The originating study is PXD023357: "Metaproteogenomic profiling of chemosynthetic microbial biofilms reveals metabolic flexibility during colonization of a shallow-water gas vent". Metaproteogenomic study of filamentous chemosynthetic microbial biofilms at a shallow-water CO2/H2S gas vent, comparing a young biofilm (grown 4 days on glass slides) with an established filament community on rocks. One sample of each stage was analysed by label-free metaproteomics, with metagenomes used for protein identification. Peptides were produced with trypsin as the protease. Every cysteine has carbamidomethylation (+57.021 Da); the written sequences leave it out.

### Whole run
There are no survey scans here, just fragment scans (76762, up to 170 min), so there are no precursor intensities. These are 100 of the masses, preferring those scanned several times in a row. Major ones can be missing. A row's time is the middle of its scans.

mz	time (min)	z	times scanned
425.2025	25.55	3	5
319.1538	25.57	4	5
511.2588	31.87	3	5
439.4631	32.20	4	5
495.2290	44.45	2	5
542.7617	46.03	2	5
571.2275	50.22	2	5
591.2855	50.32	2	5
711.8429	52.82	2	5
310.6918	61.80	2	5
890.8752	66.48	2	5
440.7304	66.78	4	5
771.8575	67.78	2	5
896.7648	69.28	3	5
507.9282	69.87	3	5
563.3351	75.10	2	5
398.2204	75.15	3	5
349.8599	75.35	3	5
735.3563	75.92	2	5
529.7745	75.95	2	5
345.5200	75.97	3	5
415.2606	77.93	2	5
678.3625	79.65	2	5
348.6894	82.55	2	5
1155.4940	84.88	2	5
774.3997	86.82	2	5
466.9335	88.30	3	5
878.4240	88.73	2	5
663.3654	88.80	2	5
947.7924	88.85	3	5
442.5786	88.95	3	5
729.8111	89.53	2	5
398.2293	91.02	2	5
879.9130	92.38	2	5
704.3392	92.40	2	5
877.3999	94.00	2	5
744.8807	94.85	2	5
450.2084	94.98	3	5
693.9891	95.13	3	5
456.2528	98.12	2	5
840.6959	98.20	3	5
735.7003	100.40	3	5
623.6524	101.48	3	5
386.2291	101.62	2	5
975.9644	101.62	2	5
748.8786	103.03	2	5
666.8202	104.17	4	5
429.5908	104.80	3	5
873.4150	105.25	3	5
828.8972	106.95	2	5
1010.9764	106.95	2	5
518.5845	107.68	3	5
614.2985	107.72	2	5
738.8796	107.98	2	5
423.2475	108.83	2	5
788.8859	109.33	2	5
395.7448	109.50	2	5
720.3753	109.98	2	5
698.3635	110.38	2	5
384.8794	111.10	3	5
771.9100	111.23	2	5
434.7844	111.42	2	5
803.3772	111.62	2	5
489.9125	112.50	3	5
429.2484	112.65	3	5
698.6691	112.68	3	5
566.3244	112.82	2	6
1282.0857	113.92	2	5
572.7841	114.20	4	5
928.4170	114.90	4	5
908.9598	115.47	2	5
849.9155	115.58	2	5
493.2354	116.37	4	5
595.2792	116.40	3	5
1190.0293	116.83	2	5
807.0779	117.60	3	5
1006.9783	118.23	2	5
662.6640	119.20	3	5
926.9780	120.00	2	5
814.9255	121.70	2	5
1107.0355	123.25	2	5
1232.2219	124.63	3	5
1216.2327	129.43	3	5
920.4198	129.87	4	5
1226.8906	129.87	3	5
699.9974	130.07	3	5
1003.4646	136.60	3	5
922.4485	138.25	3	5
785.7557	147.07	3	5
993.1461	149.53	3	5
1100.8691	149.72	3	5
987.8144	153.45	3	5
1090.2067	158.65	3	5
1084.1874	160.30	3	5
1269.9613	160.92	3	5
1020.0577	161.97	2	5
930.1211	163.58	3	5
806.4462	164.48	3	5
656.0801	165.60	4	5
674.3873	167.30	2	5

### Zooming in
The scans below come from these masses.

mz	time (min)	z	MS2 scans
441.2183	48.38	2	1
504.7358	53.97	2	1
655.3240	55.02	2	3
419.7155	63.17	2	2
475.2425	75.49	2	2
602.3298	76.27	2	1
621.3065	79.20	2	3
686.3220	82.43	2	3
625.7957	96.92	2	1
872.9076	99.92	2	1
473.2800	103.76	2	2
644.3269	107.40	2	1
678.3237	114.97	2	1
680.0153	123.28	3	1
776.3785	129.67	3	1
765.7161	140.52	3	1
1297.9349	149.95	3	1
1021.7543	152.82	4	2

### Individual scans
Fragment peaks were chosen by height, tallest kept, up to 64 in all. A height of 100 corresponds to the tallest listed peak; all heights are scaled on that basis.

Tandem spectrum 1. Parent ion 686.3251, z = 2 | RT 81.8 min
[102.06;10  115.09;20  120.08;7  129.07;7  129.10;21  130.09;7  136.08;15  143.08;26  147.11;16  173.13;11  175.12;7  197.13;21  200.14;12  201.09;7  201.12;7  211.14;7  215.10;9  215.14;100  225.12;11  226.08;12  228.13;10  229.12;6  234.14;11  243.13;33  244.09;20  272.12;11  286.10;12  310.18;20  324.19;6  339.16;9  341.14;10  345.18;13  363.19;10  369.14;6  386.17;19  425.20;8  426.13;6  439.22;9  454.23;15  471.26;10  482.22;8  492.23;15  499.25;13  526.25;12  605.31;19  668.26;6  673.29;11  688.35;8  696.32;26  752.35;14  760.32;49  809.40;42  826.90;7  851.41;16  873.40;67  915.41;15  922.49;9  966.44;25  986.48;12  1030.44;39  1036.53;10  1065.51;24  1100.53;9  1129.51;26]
Peak annotations:
a2 215.14
y8 1030.44
b2 243.13
y9 1129.51
y8-CH4SO 966.44
y9-CH4SO 1065.51
y1-H2O 129.10
y5 605.31
y1 147.11
y7-CH4SO 851.41
Imm-Y 136.08
y4 492.23
y7 915.41
y6 752.35
y3-H2O 345.18
b2-H2O 225.12
y2 234.14
a1 102.06
y3 363.19
b4-H2O 439.22
y6-CH4SO 688.35
y1-NH3 130.09
int(DYM(ox)) 426.13
b3-H2O 324.19
Top candidate: EIVDYM(ox)LEESK (prob. 90%)

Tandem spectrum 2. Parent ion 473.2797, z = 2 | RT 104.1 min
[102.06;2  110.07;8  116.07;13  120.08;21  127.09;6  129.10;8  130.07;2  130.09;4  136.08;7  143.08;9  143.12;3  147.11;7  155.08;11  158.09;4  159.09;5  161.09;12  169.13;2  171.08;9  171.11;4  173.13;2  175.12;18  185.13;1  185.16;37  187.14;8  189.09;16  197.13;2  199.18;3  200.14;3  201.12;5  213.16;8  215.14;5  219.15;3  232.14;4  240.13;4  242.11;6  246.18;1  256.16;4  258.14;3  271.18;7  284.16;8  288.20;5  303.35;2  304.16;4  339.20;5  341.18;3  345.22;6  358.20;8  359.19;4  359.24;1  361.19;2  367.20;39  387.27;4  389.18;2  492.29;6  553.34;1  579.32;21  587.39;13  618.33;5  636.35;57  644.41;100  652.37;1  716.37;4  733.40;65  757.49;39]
Peak annotations:
y7 733.40
y6 636.35
y7^2+ 367.20
a2 185.16
y5 579.32
Imm-F 120.08
y1 175.12
int(PG) 155.08
y7-H2O^2+ 358.20
b2 213.16
y3 345.22
int(PGS) 242.11
int(PG-CO) 127.09
y4 492.29
y6-H2O 618.33
y1-NH3 158.09
int(LG) 171.11
y7-NH3 716.37
y2 232.14
int(LG-CO) 143.12
int(PGSF) 389.18
Top candidate: VIPGSFLGR (prob. 99%)

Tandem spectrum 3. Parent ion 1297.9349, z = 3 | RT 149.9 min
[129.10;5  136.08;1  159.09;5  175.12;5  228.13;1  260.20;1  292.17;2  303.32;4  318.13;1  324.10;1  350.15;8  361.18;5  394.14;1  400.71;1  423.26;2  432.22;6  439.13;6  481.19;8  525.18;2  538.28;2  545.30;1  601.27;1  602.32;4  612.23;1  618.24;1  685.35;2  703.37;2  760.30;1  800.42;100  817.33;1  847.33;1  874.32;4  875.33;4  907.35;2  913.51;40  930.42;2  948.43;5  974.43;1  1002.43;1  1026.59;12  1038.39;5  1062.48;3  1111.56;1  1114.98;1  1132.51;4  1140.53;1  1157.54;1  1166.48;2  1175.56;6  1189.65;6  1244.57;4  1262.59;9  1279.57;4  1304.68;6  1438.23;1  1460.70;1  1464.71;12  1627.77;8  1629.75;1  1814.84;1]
Peak annotations:
y8 800.42
y9 913.51
y13 1464.71
y10 1026.59
y14 1627.77
int(WY) 350.15
y11 1189.65
int(YCD) 439.13
y12 1304.68
y4 432.22
Imm-W 159.09
y1 175.12
y3 361.18
b11-NH3 1244.57
y6 602.32
y7 703.37
Imm-Y 136.08
y31-NH3^2+ 1814.84
b10-NH3 1157.54
y8^2+ 400.71
y5 545.30
int(SET) 318.13
int(YC) 324.10
Top candidate: EDKIEMSLN(deam)LSPTWSETNWYCDYILPTGLAGER via the M+2 peak (prob. 65%); or EDKIEMSLNLSPTWSETN(deam)WYCDYILPTGLAGER via the M+2 peak (prob. 20%)

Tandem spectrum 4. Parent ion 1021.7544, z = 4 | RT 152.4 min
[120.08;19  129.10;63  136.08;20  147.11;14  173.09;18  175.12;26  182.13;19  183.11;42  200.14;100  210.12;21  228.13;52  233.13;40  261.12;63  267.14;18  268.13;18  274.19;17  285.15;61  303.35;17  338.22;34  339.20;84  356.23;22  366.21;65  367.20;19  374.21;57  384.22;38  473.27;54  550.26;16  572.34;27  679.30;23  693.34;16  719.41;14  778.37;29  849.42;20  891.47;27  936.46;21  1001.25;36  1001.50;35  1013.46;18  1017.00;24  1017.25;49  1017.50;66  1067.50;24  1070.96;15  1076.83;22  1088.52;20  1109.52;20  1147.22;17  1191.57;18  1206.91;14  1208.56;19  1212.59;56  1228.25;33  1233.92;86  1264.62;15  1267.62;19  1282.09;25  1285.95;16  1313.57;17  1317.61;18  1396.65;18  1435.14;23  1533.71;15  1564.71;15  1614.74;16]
Peak annotations:
a2 200.14
parent-NH3^4+ 13C2 1017.50
b4-H2O 366.21
b3 285.15
int(PYI) 374.21
int(VPYI) 473.27
b2 228.13
parent-NH3^4+ 13C 1017.25
b4 384.22
y6 778.37
y7 891.47
y1 175.12
parent-NH3^4+ 1017.00
y5 679.30
a4 356.23
b2-H2O 210.12
Imm-Y 136.08
Imm-F 120.08
b4-NH3 367.20
b3-NH3 268.13
b3-H2O 267.14
y2 274.19
y4 550.26
y10 1264.62
Top candidate: QVGVPYIVIFLN(deam)KEDQLDDEDKEEMLELVEM(ox)EVR via the M+2 peak (prob. 65%); or QVGVPYIVIFLNKEDQ(deam)LDDEDKEEMLELVEM(ox)EVR via the M+2 peak (prob. 15%)

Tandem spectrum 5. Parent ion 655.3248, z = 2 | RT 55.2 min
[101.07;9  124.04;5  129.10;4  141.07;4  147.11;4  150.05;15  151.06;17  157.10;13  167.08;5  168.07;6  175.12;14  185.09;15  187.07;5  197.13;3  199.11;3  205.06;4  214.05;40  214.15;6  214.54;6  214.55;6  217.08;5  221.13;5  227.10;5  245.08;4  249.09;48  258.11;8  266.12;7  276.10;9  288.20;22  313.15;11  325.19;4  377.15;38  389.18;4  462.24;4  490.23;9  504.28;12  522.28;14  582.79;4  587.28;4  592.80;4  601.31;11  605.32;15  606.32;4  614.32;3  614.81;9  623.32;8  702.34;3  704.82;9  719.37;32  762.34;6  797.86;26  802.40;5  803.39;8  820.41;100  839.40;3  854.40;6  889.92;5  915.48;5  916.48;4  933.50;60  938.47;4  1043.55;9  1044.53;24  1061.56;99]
Peak annotations:
y7 820.41
y9 1061.56
y8 933.50
b2 249.09
b3 377.15
y6 719.37
y9-NH3 1044.53
y2 288.20
y5 605.32
b2-CH4SO 185.09
y9-H2O^2+ 522.28
y1 175.12
y4 504.28
b3-CH4SO 313.15
y9-H2O 1043.55
Imm-Q 101.07
b4 490.23
int(M(ox)Q) 276.10
y7-NH3 803.39
parent-CH4SO^2+ 623.32
y7-H2O 802.40
y8-H2O 915.48
int(SE) 217.08
int(M(ox)QL) 389.18
a4 462.24
y8-NH3 916.48
y6-NH3 702.34
Top candidate: TM(ox)QLTNTSELR (prob. 99%)

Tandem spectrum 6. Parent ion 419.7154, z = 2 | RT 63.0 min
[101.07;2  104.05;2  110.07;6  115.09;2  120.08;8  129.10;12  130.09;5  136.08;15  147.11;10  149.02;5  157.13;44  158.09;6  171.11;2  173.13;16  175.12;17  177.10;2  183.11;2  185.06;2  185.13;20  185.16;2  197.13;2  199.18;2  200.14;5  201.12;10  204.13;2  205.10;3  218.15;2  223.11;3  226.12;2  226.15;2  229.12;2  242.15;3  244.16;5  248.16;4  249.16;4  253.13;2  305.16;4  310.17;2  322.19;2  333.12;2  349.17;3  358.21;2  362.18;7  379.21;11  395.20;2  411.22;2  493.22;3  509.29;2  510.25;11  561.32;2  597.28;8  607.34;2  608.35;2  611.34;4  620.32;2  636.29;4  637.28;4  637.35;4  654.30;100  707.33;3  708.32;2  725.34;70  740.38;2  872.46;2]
Peak annotations:
y6 654.30
y7 725.34
a2 157.13
b2 185.13
y1 175.12
y4 510.25
y3 379.21
Imm-F 120.08
y5 597.28
y3-NH3 362.18
y1-NH3 158.09
y6-H2O 636.29
y6-NH3 637.28
y2-NH3 305.16
y7-H2O 707.33
y4-NH3 493.22
b3 242.15
int(GF) 205.10
Imm-M 104.05
y7-NH3 708.32
int(GF-CO) 177.10
y2 322.19
int(GSMG) 333.12
Top candidate: LAGSMGFR (prob. 99%)

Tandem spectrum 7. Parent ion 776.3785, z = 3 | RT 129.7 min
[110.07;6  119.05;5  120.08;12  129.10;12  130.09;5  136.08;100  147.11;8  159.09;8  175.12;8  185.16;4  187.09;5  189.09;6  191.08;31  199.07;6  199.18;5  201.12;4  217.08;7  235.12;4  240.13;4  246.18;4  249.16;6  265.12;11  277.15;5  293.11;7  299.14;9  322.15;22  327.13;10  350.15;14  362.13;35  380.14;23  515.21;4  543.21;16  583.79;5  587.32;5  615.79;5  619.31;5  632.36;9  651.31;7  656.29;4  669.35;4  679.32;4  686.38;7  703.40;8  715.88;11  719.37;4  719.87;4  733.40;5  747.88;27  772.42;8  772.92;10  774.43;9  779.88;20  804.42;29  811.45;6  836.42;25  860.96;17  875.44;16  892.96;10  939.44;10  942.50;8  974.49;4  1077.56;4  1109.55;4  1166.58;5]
Peak annotations:
Imm-Y 136.08
b3-H2O 362.13
y15-CH4SO^2+ 804.42
y14-CH4SO^2+ 747.88
y15^2+ 836.42
b3 380.14
y14^2+ 779.88
y16-CH4SO^2+ 860.96
b4 543.21
y7-CH4SO 875.44
int(TY) 265.12
y7 939.44
y16^2+ 892.96
int(YY) 327.13
int(YY-CO) 299.14
y1 175.12
b2 217.08
y11^2+ 651.31
a2 189.09
b2-H2O 199.07
Imm-H 110.07
int(YI-CO) 249.16
y11-CH4SO^2+ 619.31
y10^2+ 615.79
int(YI) 277.15
y10-CH4SO^2+ 583.79
y10-CH4SO 1166.58
b5 656.29
int(TV) 201.12
a4 515.21
y9-CH4SO 1109.55
y5 679.32
int(PH) 235.12
y17^2+ 974.49
Top candidate: DTYYIIGTVAGPHPYPM(ox)M(ox)IR (prob. 99%)

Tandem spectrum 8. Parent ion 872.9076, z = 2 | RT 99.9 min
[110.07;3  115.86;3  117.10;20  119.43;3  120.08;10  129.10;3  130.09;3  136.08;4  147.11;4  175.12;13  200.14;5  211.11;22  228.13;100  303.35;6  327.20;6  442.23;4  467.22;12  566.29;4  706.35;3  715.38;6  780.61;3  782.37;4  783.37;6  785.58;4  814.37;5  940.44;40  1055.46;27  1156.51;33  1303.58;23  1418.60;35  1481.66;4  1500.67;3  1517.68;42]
Peak annotations:
b2 228.13
y13 1517.68
y8 940.44
y12 1418.60
y10 1156.51
y9 1055.46
y11 1303.58
b2-NH3 211.11
y1 175.12
y3 467.22
Imm-F 120.08
b3 327.20
a2 200.14
y14-H2O^2+ 814.37
Imm-Y 136.08
y6 782.37
b4 442.23
y4 566.29
Top candidate: VQVN(deam)FTDGTSEVYER (prob. 99%)

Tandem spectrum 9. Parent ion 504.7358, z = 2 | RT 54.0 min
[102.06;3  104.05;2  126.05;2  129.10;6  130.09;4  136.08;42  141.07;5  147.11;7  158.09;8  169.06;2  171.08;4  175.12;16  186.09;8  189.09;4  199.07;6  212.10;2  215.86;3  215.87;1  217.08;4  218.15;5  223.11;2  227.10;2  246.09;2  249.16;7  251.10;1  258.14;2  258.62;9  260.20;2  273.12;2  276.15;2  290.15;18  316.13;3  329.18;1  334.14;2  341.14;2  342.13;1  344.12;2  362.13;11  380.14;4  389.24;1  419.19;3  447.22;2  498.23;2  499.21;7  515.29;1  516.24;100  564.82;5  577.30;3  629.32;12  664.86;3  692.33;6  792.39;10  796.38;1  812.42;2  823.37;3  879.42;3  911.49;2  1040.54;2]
Peak annotations:
y4 516.24
Imm-Y 136.08
y2 290.15
y1 175.12
y5 629.32
b3-H2O 362.13
y6 792.39
y4^2+ 258.62
y1-NH3 158.09
y4-NH3 499.21
b2-H2O 199.07
b2 217.08
b3 380.14
a2 189.09
y7 879.42
y3 419.19
a1 102.06
int(PE) 227.10
y2-NH3 273.12
y4-H2O 498.23
int(SY-CO) 223.11
int(PED) 342.13
int(SY) 251.10
Top candidate: ESYIPEDR (prob. 99%)

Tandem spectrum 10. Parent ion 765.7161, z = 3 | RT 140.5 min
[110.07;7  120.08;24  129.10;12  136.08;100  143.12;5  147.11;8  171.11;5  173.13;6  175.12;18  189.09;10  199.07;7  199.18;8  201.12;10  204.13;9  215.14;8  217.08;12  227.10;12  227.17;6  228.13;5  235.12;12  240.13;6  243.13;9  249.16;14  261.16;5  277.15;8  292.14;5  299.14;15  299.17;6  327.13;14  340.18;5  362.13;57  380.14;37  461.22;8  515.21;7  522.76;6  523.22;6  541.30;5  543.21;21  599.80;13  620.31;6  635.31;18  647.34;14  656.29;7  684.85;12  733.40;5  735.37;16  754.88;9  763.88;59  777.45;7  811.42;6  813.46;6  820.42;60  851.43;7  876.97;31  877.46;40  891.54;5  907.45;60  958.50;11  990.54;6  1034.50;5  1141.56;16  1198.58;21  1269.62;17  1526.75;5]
Compared with scan 7, this peptide measures about 31.99 Da lighter. Recurring here: that scan's b2, b3, b4, b5 and y1. Shifted by that mass, divided by the ion's charge: that scan's y5 to 647.34, y7 to 907.45, y10^2+ to 599.80, y11^2+ to 635.31, y14^2+ to 763.88.
Peak annotations:
Imm-Y 136.08
y7 907.45
y15^2+ 820.42
y14^2+ 763.88
b3-H2O 362.13
y16^2+ 13C 877.46
b3 380.14
y16^2+ 876.97
y10 1198.58
b4 543.21
y11^2+ 635.31
y1 175.12
y11 1269.62
y13^2+ 735.37
y9 1141.56
int(YY-CO) 299.14
y5 647.34
int(YI-CO) 249.16
int(YY) 327.13
y10^2+ 599.80
y12^2+ 684.85
int(PH) 235.12
b2 217.08
y17^2+ 958.50
a2 189.09
int(TV) 201.12
y14-H2O^2+ 754.88
int(YI) 277.15
int(II-CO) 199.18
Imm-H 110.07
a4 515.21
b2-H2O 199.07
b5 656.29
int(II) 227.17
y8^2+ 522.76
int(TV-CO) 173.13
y15-H2O^2+ 811.42
y14 1526.75
int(VAG) 228.13
int(IG) 171.11
int(GPH) 292.14
int(IG-CO) 143.12
Top candidate: DTYYIIGTVAGPHPYPMMIR (prob. 99%)

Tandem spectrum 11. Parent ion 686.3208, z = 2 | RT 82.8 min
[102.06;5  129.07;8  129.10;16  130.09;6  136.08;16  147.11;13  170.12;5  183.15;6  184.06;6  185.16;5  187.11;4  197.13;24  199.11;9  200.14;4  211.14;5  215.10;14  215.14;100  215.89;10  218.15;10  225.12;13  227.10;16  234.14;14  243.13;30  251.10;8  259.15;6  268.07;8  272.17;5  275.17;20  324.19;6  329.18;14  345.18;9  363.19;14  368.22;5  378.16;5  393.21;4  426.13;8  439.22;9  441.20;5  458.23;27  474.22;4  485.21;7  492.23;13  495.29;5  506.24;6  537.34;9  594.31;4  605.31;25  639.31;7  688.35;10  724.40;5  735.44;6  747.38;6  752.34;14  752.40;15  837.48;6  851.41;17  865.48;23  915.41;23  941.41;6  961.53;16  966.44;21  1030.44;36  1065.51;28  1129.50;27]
Same precursor as scan 1. The peaks in common include that scan's y2, y3, y4, y5, y6, y7, y8 and y9.
Peak annotations:
a2 215.14
y8 1030.44
b2 243.13
y9-CH4SO 1065.51
y9 1129.50
y5 605.31
y7 915.41
y8-CH4SO 966.44
y7-CH4SO 851.41
Imm-Y 136.08
y1-H2O 129.10
int(VD) 215.10
y3 363.19
y2 234.14
y6 752.34
y1 147.11
y4 492.23
b2-H2O 225.12
y6-CH4SO 688.35
y3-H2O 345.18
b4-H2O 439.22
int(DYM(ox)) 426.13
y1-NH3 130.09
b3-H2O 324.19
int(VDY) 378.16
a1 102.06
y4-H2O 474.22
int(VD-CO) 187.11
Top candidate: EIVDYM(ox)LEESK (prob. 99%)

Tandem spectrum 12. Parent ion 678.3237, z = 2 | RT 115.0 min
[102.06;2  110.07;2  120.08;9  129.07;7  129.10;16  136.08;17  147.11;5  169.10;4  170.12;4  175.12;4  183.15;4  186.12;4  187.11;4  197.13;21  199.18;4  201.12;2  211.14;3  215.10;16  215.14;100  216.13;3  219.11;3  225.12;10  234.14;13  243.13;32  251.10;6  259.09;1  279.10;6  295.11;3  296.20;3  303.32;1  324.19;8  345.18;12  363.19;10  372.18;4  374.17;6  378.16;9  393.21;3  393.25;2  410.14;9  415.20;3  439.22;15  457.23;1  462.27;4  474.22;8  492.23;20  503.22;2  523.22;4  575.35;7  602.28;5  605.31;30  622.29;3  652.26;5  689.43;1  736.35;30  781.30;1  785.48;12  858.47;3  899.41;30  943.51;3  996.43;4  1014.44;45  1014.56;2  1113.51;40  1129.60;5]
Relative to scan 11, the neutral mass is about 15.99 Da lighter. Recurring here: scan 11's b2, y1, y2, y3, y4 and y5. Moved by the same mass: that scan's y6 to 736.35, y7 to 899.41, y8 to 1014.44, y9 to 1113.51.
Peak annotations:
a2 215.14
y8 1014.44
y9 1113.51
b2 243.13
y7 899.41
y5 605.31
y6 736.35
y4 492.23
Imm-Y 136.08
int(VD) 215.10
y1-H2O 129.10
b4-H2O 439.22
y2 234.14
y3-H2O 345.18
b2-H2O 225.12
y3 363.19
int(VDY) 378.16
int(DYM) 410.14
b3-H2O 324.19
y4-H2O 474.22
int(DY) 279.10
int(DY-CO) 251.10
int(MLE) 374.17
b5-H2O 602.28
y1 147.11
int(DYML) 523.22
y8-H2O 996.43
int(VD-CO) 187.11
int(LEE) 372.18
y2-H2O 216.13
int(YM) 295.11
int(MLEE) 503.22
a1 102.06
int(EE) 259.09
b4 457.23
Top candidate: EIVDYMLEESK (prob. 99%)

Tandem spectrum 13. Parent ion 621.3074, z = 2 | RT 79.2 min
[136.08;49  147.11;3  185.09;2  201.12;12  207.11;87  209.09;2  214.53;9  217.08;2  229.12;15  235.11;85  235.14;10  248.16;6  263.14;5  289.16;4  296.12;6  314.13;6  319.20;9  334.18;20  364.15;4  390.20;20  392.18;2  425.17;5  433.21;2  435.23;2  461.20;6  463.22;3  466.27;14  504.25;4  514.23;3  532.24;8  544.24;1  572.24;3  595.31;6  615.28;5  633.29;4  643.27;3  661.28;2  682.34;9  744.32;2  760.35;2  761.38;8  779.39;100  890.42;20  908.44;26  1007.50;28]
Peak annotations:
y7 779.39
a2 207.11
b2 235.11
Imm-Y 136.08
y9 1007.50
y7^2+ 390.20
int(ID) 229.12
y4 466.27
int(ID-CO) 201.12
y3 319.20
y6 682.34
int(PSEFA) 532.24
y7-H2O 761.38
int(PSE) 314.13
int(PSEF) 461.20
y2 248.16
int(PSE-H2O) 296.12
y5 595.31
int(PSEFAT) 633.29
int(SEF) 364.15
y5-H2O^2+ 289.16
y1 147.11
b4 463.22
int(SE) 217.08
int(YID) 392.18
int(PS) 185.09
a4 435.23
Top candidate: AYIDPSEFATK (prob. 99%)

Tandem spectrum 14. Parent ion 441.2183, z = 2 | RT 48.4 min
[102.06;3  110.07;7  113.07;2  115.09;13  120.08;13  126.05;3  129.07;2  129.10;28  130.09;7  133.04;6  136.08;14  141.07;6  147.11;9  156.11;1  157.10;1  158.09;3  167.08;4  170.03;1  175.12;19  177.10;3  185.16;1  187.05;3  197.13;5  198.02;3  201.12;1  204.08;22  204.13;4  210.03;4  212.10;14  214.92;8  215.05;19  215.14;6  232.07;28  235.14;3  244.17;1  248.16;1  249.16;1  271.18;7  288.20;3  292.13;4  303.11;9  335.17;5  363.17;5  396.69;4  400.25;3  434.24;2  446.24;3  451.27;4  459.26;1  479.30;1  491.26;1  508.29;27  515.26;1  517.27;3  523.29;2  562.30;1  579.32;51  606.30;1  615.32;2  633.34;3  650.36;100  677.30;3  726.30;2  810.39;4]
Peak annotations:
y6 650.36
y5 579.32
b2 232.07
y4 508.29
a2 204.08
y1 175.12
Imm-Y 136.08
b3 303.11
y2-NH3 271.18
Imm-C(cam) 133.04
int(AAGY) 363.17
y3 451.27
y7 810.39
int(AGY) 292.13
y6-NH3 633.34
y2 288.20
y1-NH3 158.09
y3-NH3 434.24
int(AG) 129.07
y4-NH3 491.26
y5-NH3 562.30
Top candidate: ACAAGYIR (prob. 99%)

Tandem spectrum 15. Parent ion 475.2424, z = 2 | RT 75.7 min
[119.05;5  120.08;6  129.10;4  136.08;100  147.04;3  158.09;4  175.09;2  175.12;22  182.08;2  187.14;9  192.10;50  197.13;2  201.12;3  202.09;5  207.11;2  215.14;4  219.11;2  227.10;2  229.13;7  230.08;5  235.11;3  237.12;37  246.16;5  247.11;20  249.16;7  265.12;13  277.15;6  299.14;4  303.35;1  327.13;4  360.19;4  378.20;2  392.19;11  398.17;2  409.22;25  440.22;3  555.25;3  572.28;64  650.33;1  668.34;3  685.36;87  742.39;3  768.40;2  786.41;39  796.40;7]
Peak annotations:
Imm-Y 136.08
y5 685.36
y4 572.28
y6 786.41
a2 237.12
y3 409.22
y1 175.12
b2-H2O 247.11
b2 265.12
y3-NH3 392.19
int(TL-CO) 187.14
int(LY-CO) 249.16
y2-NH3 229.13
int(LY) 277.15
y2 246.16
b3-H2O 360.19
int(YY-CO) 299.14
int(TL) 215.14
int(YY) 327.13
y1-NH3 158.09
int(YA) 235.11
y4-NH3 555.25
int(LYY) 440.22
y5-NH3 668.34
int(TL-H2O) 197.13
b3 378.20
y6-H2O 768.40
int(YA-CO) 207.11
int(YYA) 398.17
Top candidate: YTLYYAR (prob. 99%)

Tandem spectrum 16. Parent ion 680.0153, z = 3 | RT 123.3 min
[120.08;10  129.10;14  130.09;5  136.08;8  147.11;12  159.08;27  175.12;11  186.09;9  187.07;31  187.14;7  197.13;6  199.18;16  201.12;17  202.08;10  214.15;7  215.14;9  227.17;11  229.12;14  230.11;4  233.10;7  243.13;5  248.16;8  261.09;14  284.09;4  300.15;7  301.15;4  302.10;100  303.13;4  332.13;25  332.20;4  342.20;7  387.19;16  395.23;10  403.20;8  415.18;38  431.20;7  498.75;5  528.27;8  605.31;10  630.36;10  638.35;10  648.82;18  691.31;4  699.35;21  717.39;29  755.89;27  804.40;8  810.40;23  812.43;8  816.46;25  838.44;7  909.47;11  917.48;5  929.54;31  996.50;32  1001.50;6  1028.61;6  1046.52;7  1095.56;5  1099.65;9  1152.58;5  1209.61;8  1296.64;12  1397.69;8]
Peak annotations:
b3 302.10
b4 415.18
y9 996.50
b2 187.07
y15^2+ 755.89
a2 159.08
y7 810.40
y14^2+ 699.35
y13^2+ 648.82
int(DL-CO) 201.12
a4 387.19
int(LI-CO) 199.18
int(DL) 229.12
y1-H2O 129.10
y1 147.11
y13 1296.64
y8 909.47
int(LI) 227.17
y3 395.23
int(SGG) 202.08
Imm-F 120.08
y12^2+ 605.31
y5 638.35
int(LT) 215.14
y16^2+ 812.43
b5 528.27
y14 1397.69
y12 1209.61
y2 248.16
int(LT-CO) 187.14
int(ADL) 300.15
int(DLI) 342.20
int(LT-H2O) 197.13
y9^2+ 498.75
y11 1152.58
y18-H2O^2+ 917.48
y1-NH3 130.09
y10 1095.56
int(GDK) 301.15
int(TSGG) 303.13
b3-H2O 284.09
Top candidate: DADLILTSGGVSVGDKDFTK (prob. 90%); or DADIIITSGGVSVGDKDFTK (prob. 10%)
The sequence fits with Ile and with Leu.

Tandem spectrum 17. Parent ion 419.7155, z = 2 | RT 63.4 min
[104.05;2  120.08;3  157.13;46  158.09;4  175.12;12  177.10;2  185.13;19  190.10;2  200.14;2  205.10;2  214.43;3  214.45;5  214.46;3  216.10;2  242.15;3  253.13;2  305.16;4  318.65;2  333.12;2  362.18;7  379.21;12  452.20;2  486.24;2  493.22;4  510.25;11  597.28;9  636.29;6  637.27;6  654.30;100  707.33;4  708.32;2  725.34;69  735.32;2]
Same precursor as scan 6 and at about the same time. Recurring here: that scan's b2, b3, y1, y3, y4, y5, y6 and y7.
Peak annotations:
y6 654.30
y7 725.34
a2 157.13
b2 185.13
y1 175.12
y3 379.21
y4 510.25
y5 597.28
y3-NH3 362.18
y6-H2O 636.29
y6-NH3 637.27
y2-NH3 305.16
y1-NH3 158.09
y4-NH3 493.22
y7-H2O 707.33
b3 242.15
Imm-F 120.08
Imm-M 104.05
int(GF) 205.10
y6-H2O^2+ 318.65
int(GF-CO) 177.10
y7-NH3 708.32
int(AGS) 216.10
int(GSMG) 333.12
Top candidate: LAGSMGFR (prob. 99%)

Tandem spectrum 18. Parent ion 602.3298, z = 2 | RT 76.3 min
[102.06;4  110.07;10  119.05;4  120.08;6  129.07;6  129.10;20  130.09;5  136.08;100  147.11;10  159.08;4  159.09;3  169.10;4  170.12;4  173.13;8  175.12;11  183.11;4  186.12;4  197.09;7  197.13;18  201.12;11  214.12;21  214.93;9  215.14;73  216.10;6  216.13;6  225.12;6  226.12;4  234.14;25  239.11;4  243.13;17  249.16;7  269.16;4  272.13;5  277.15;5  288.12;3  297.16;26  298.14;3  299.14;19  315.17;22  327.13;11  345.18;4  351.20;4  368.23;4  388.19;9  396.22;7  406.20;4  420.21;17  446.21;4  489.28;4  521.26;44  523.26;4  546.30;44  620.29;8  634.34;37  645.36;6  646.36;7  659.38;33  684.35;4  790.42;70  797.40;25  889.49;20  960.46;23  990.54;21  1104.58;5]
Peak annotations:
y7 790.42
y5 546.30
y6 659.38
b3-H2O 297.16
b3 315.17
y9 990.54
b2 214.12
y8 889.49
y1 175.12
b2-NH3 197.09
b4-H2O 396.22
y2-NH3 272.13
y10 1104.58
y4 489.28
int(NTVM) 446.21
a2 186.12
b3-NH3 298.14
Top candidate: VNTVMIGTVNR (prob. 99%)

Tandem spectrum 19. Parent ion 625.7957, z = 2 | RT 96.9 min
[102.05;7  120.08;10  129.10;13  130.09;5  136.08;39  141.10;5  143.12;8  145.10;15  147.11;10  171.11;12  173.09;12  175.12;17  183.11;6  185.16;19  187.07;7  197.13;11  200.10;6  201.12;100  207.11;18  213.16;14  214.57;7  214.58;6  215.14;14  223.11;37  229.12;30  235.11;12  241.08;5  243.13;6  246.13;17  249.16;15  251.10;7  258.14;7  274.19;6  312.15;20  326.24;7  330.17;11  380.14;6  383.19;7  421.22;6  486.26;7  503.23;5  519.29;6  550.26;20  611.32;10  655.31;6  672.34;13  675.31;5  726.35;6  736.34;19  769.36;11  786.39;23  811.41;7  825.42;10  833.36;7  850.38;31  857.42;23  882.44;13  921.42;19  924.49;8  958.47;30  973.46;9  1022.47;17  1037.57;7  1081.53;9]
Peak annotations:
a2 201.12
y6 850.38
b2 229.12
y8-CH4SO 958.47
y7-CH4SO 857.42
y6-CH4SO 786.39
y4 550.26
b3-H2O 312.15
y5 736.34
y7 921.42
y8 1022.47
y1 175.12
y5-CH4SO 672.34
b3 330.17
b4-H2O 383.19
y4-CH4SO 486.26
y6-NH3 833.36
Imm-E 102.05
y3 421.22
y2 274.19
y8-NH3^2+ 503.23
Top candidate: DITANWEM(ox)VR (prob. 99%)

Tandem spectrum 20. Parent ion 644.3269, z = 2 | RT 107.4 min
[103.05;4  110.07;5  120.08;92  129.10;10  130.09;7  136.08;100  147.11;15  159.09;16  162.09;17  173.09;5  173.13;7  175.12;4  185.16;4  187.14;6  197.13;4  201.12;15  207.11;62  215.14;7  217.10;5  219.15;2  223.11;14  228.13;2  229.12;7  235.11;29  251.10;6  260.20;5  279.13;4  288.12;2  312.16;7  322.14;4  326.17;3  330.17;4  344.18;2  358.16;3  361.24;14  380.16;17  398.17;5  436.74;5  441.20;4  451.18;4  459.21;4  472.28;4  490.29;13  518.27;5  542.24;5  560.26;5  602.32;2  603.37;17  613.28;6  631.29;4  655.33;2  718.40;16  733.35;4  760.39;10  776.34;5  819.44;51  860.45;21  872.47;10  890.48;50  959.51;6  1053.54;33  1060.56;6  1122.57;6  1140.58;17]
Peak annotations:
Imm-Y 136.08
Imm-F 120.08
a2 207.11
y7 819.44
y8 890.48
y9 1053.54
b2 235.11
b3-H2O 380.16
y10 1140.58
y5 603.37
y6 718.40
int(DL-CO) 201.12
y1 147.11
int(SY-CO) 223.11
y3 361.24
y4 490.29
y8-H2O 872.47
y1-H2O 129.10
int(TI) 215.14
int(DL) 229.12
y1-NH3 130.09
int(TDL-H2O) 312.16
int(SY) 251.10
y10-H2O 1122.57
int(TI-CO) 187.14
y9-H2O^2+ 518.27
y2 260.20
y8-H2O^2+ 436.74
b3 398.17
int(AT) 173.09
b2-H2O 217.10
int(SYA) 322.14
int(TDLE) 459.21
int(TI-H2O) 197.13
int(TDL) 330.17
int(YATD) 451.18
y4-H2O 472.28
int(LET-H2O) 326.17
int(DLE) 358.16
int(LET) 344.18
int(ATD) 288.12
Top candidate: FSYATDLETIK (prob. 50%); or FSYATDIETIK (prob. 50%)
The sequence fits with Ile and with Leu.

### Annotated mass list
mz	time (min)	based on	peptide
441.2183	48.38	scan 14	ACAAGYIR
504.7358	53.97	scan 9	ESYIPEDR
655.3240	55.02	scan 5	TM(ox)QLTNTSELR
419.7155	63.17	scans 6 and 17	LAGSMGFR
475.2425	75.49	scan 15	YTLYYAR
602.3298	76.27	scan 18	VNTVMIGTVNR
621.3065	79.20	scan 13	AYIDPSEFATK
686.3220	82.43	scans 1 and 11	EIVDYM(ox)LEESK
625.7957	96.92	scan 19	DITANWEM(ox)VR
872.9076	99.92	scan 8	VQVN(deam)FTDGTSEVYER
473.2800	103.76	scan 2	VIPGSFLGR
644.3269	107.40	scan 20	FSYATDLETIK (I or L uncertain)
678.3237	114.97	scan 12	EIVDYMLEESK
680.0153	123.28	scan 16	DADLILTSGGVSVGDKDFTK
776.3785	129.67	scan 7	DTYYIIGTVAGPHPYPM(ox)M(ox)IR
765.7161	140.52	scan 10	DTYYIIGTVAGPHPYPMMIR
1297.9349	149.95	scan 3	EDKIEMSLN(deam)LSPTWSETNWYCDYILPTGLAGER via the M+2 peak (uncertain)
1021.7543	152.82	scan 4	QVGVPYIVIFLN(deam)KEDQLDDEDKEEMLELVEM(ox)EVR via the M+2 peak (uncertain)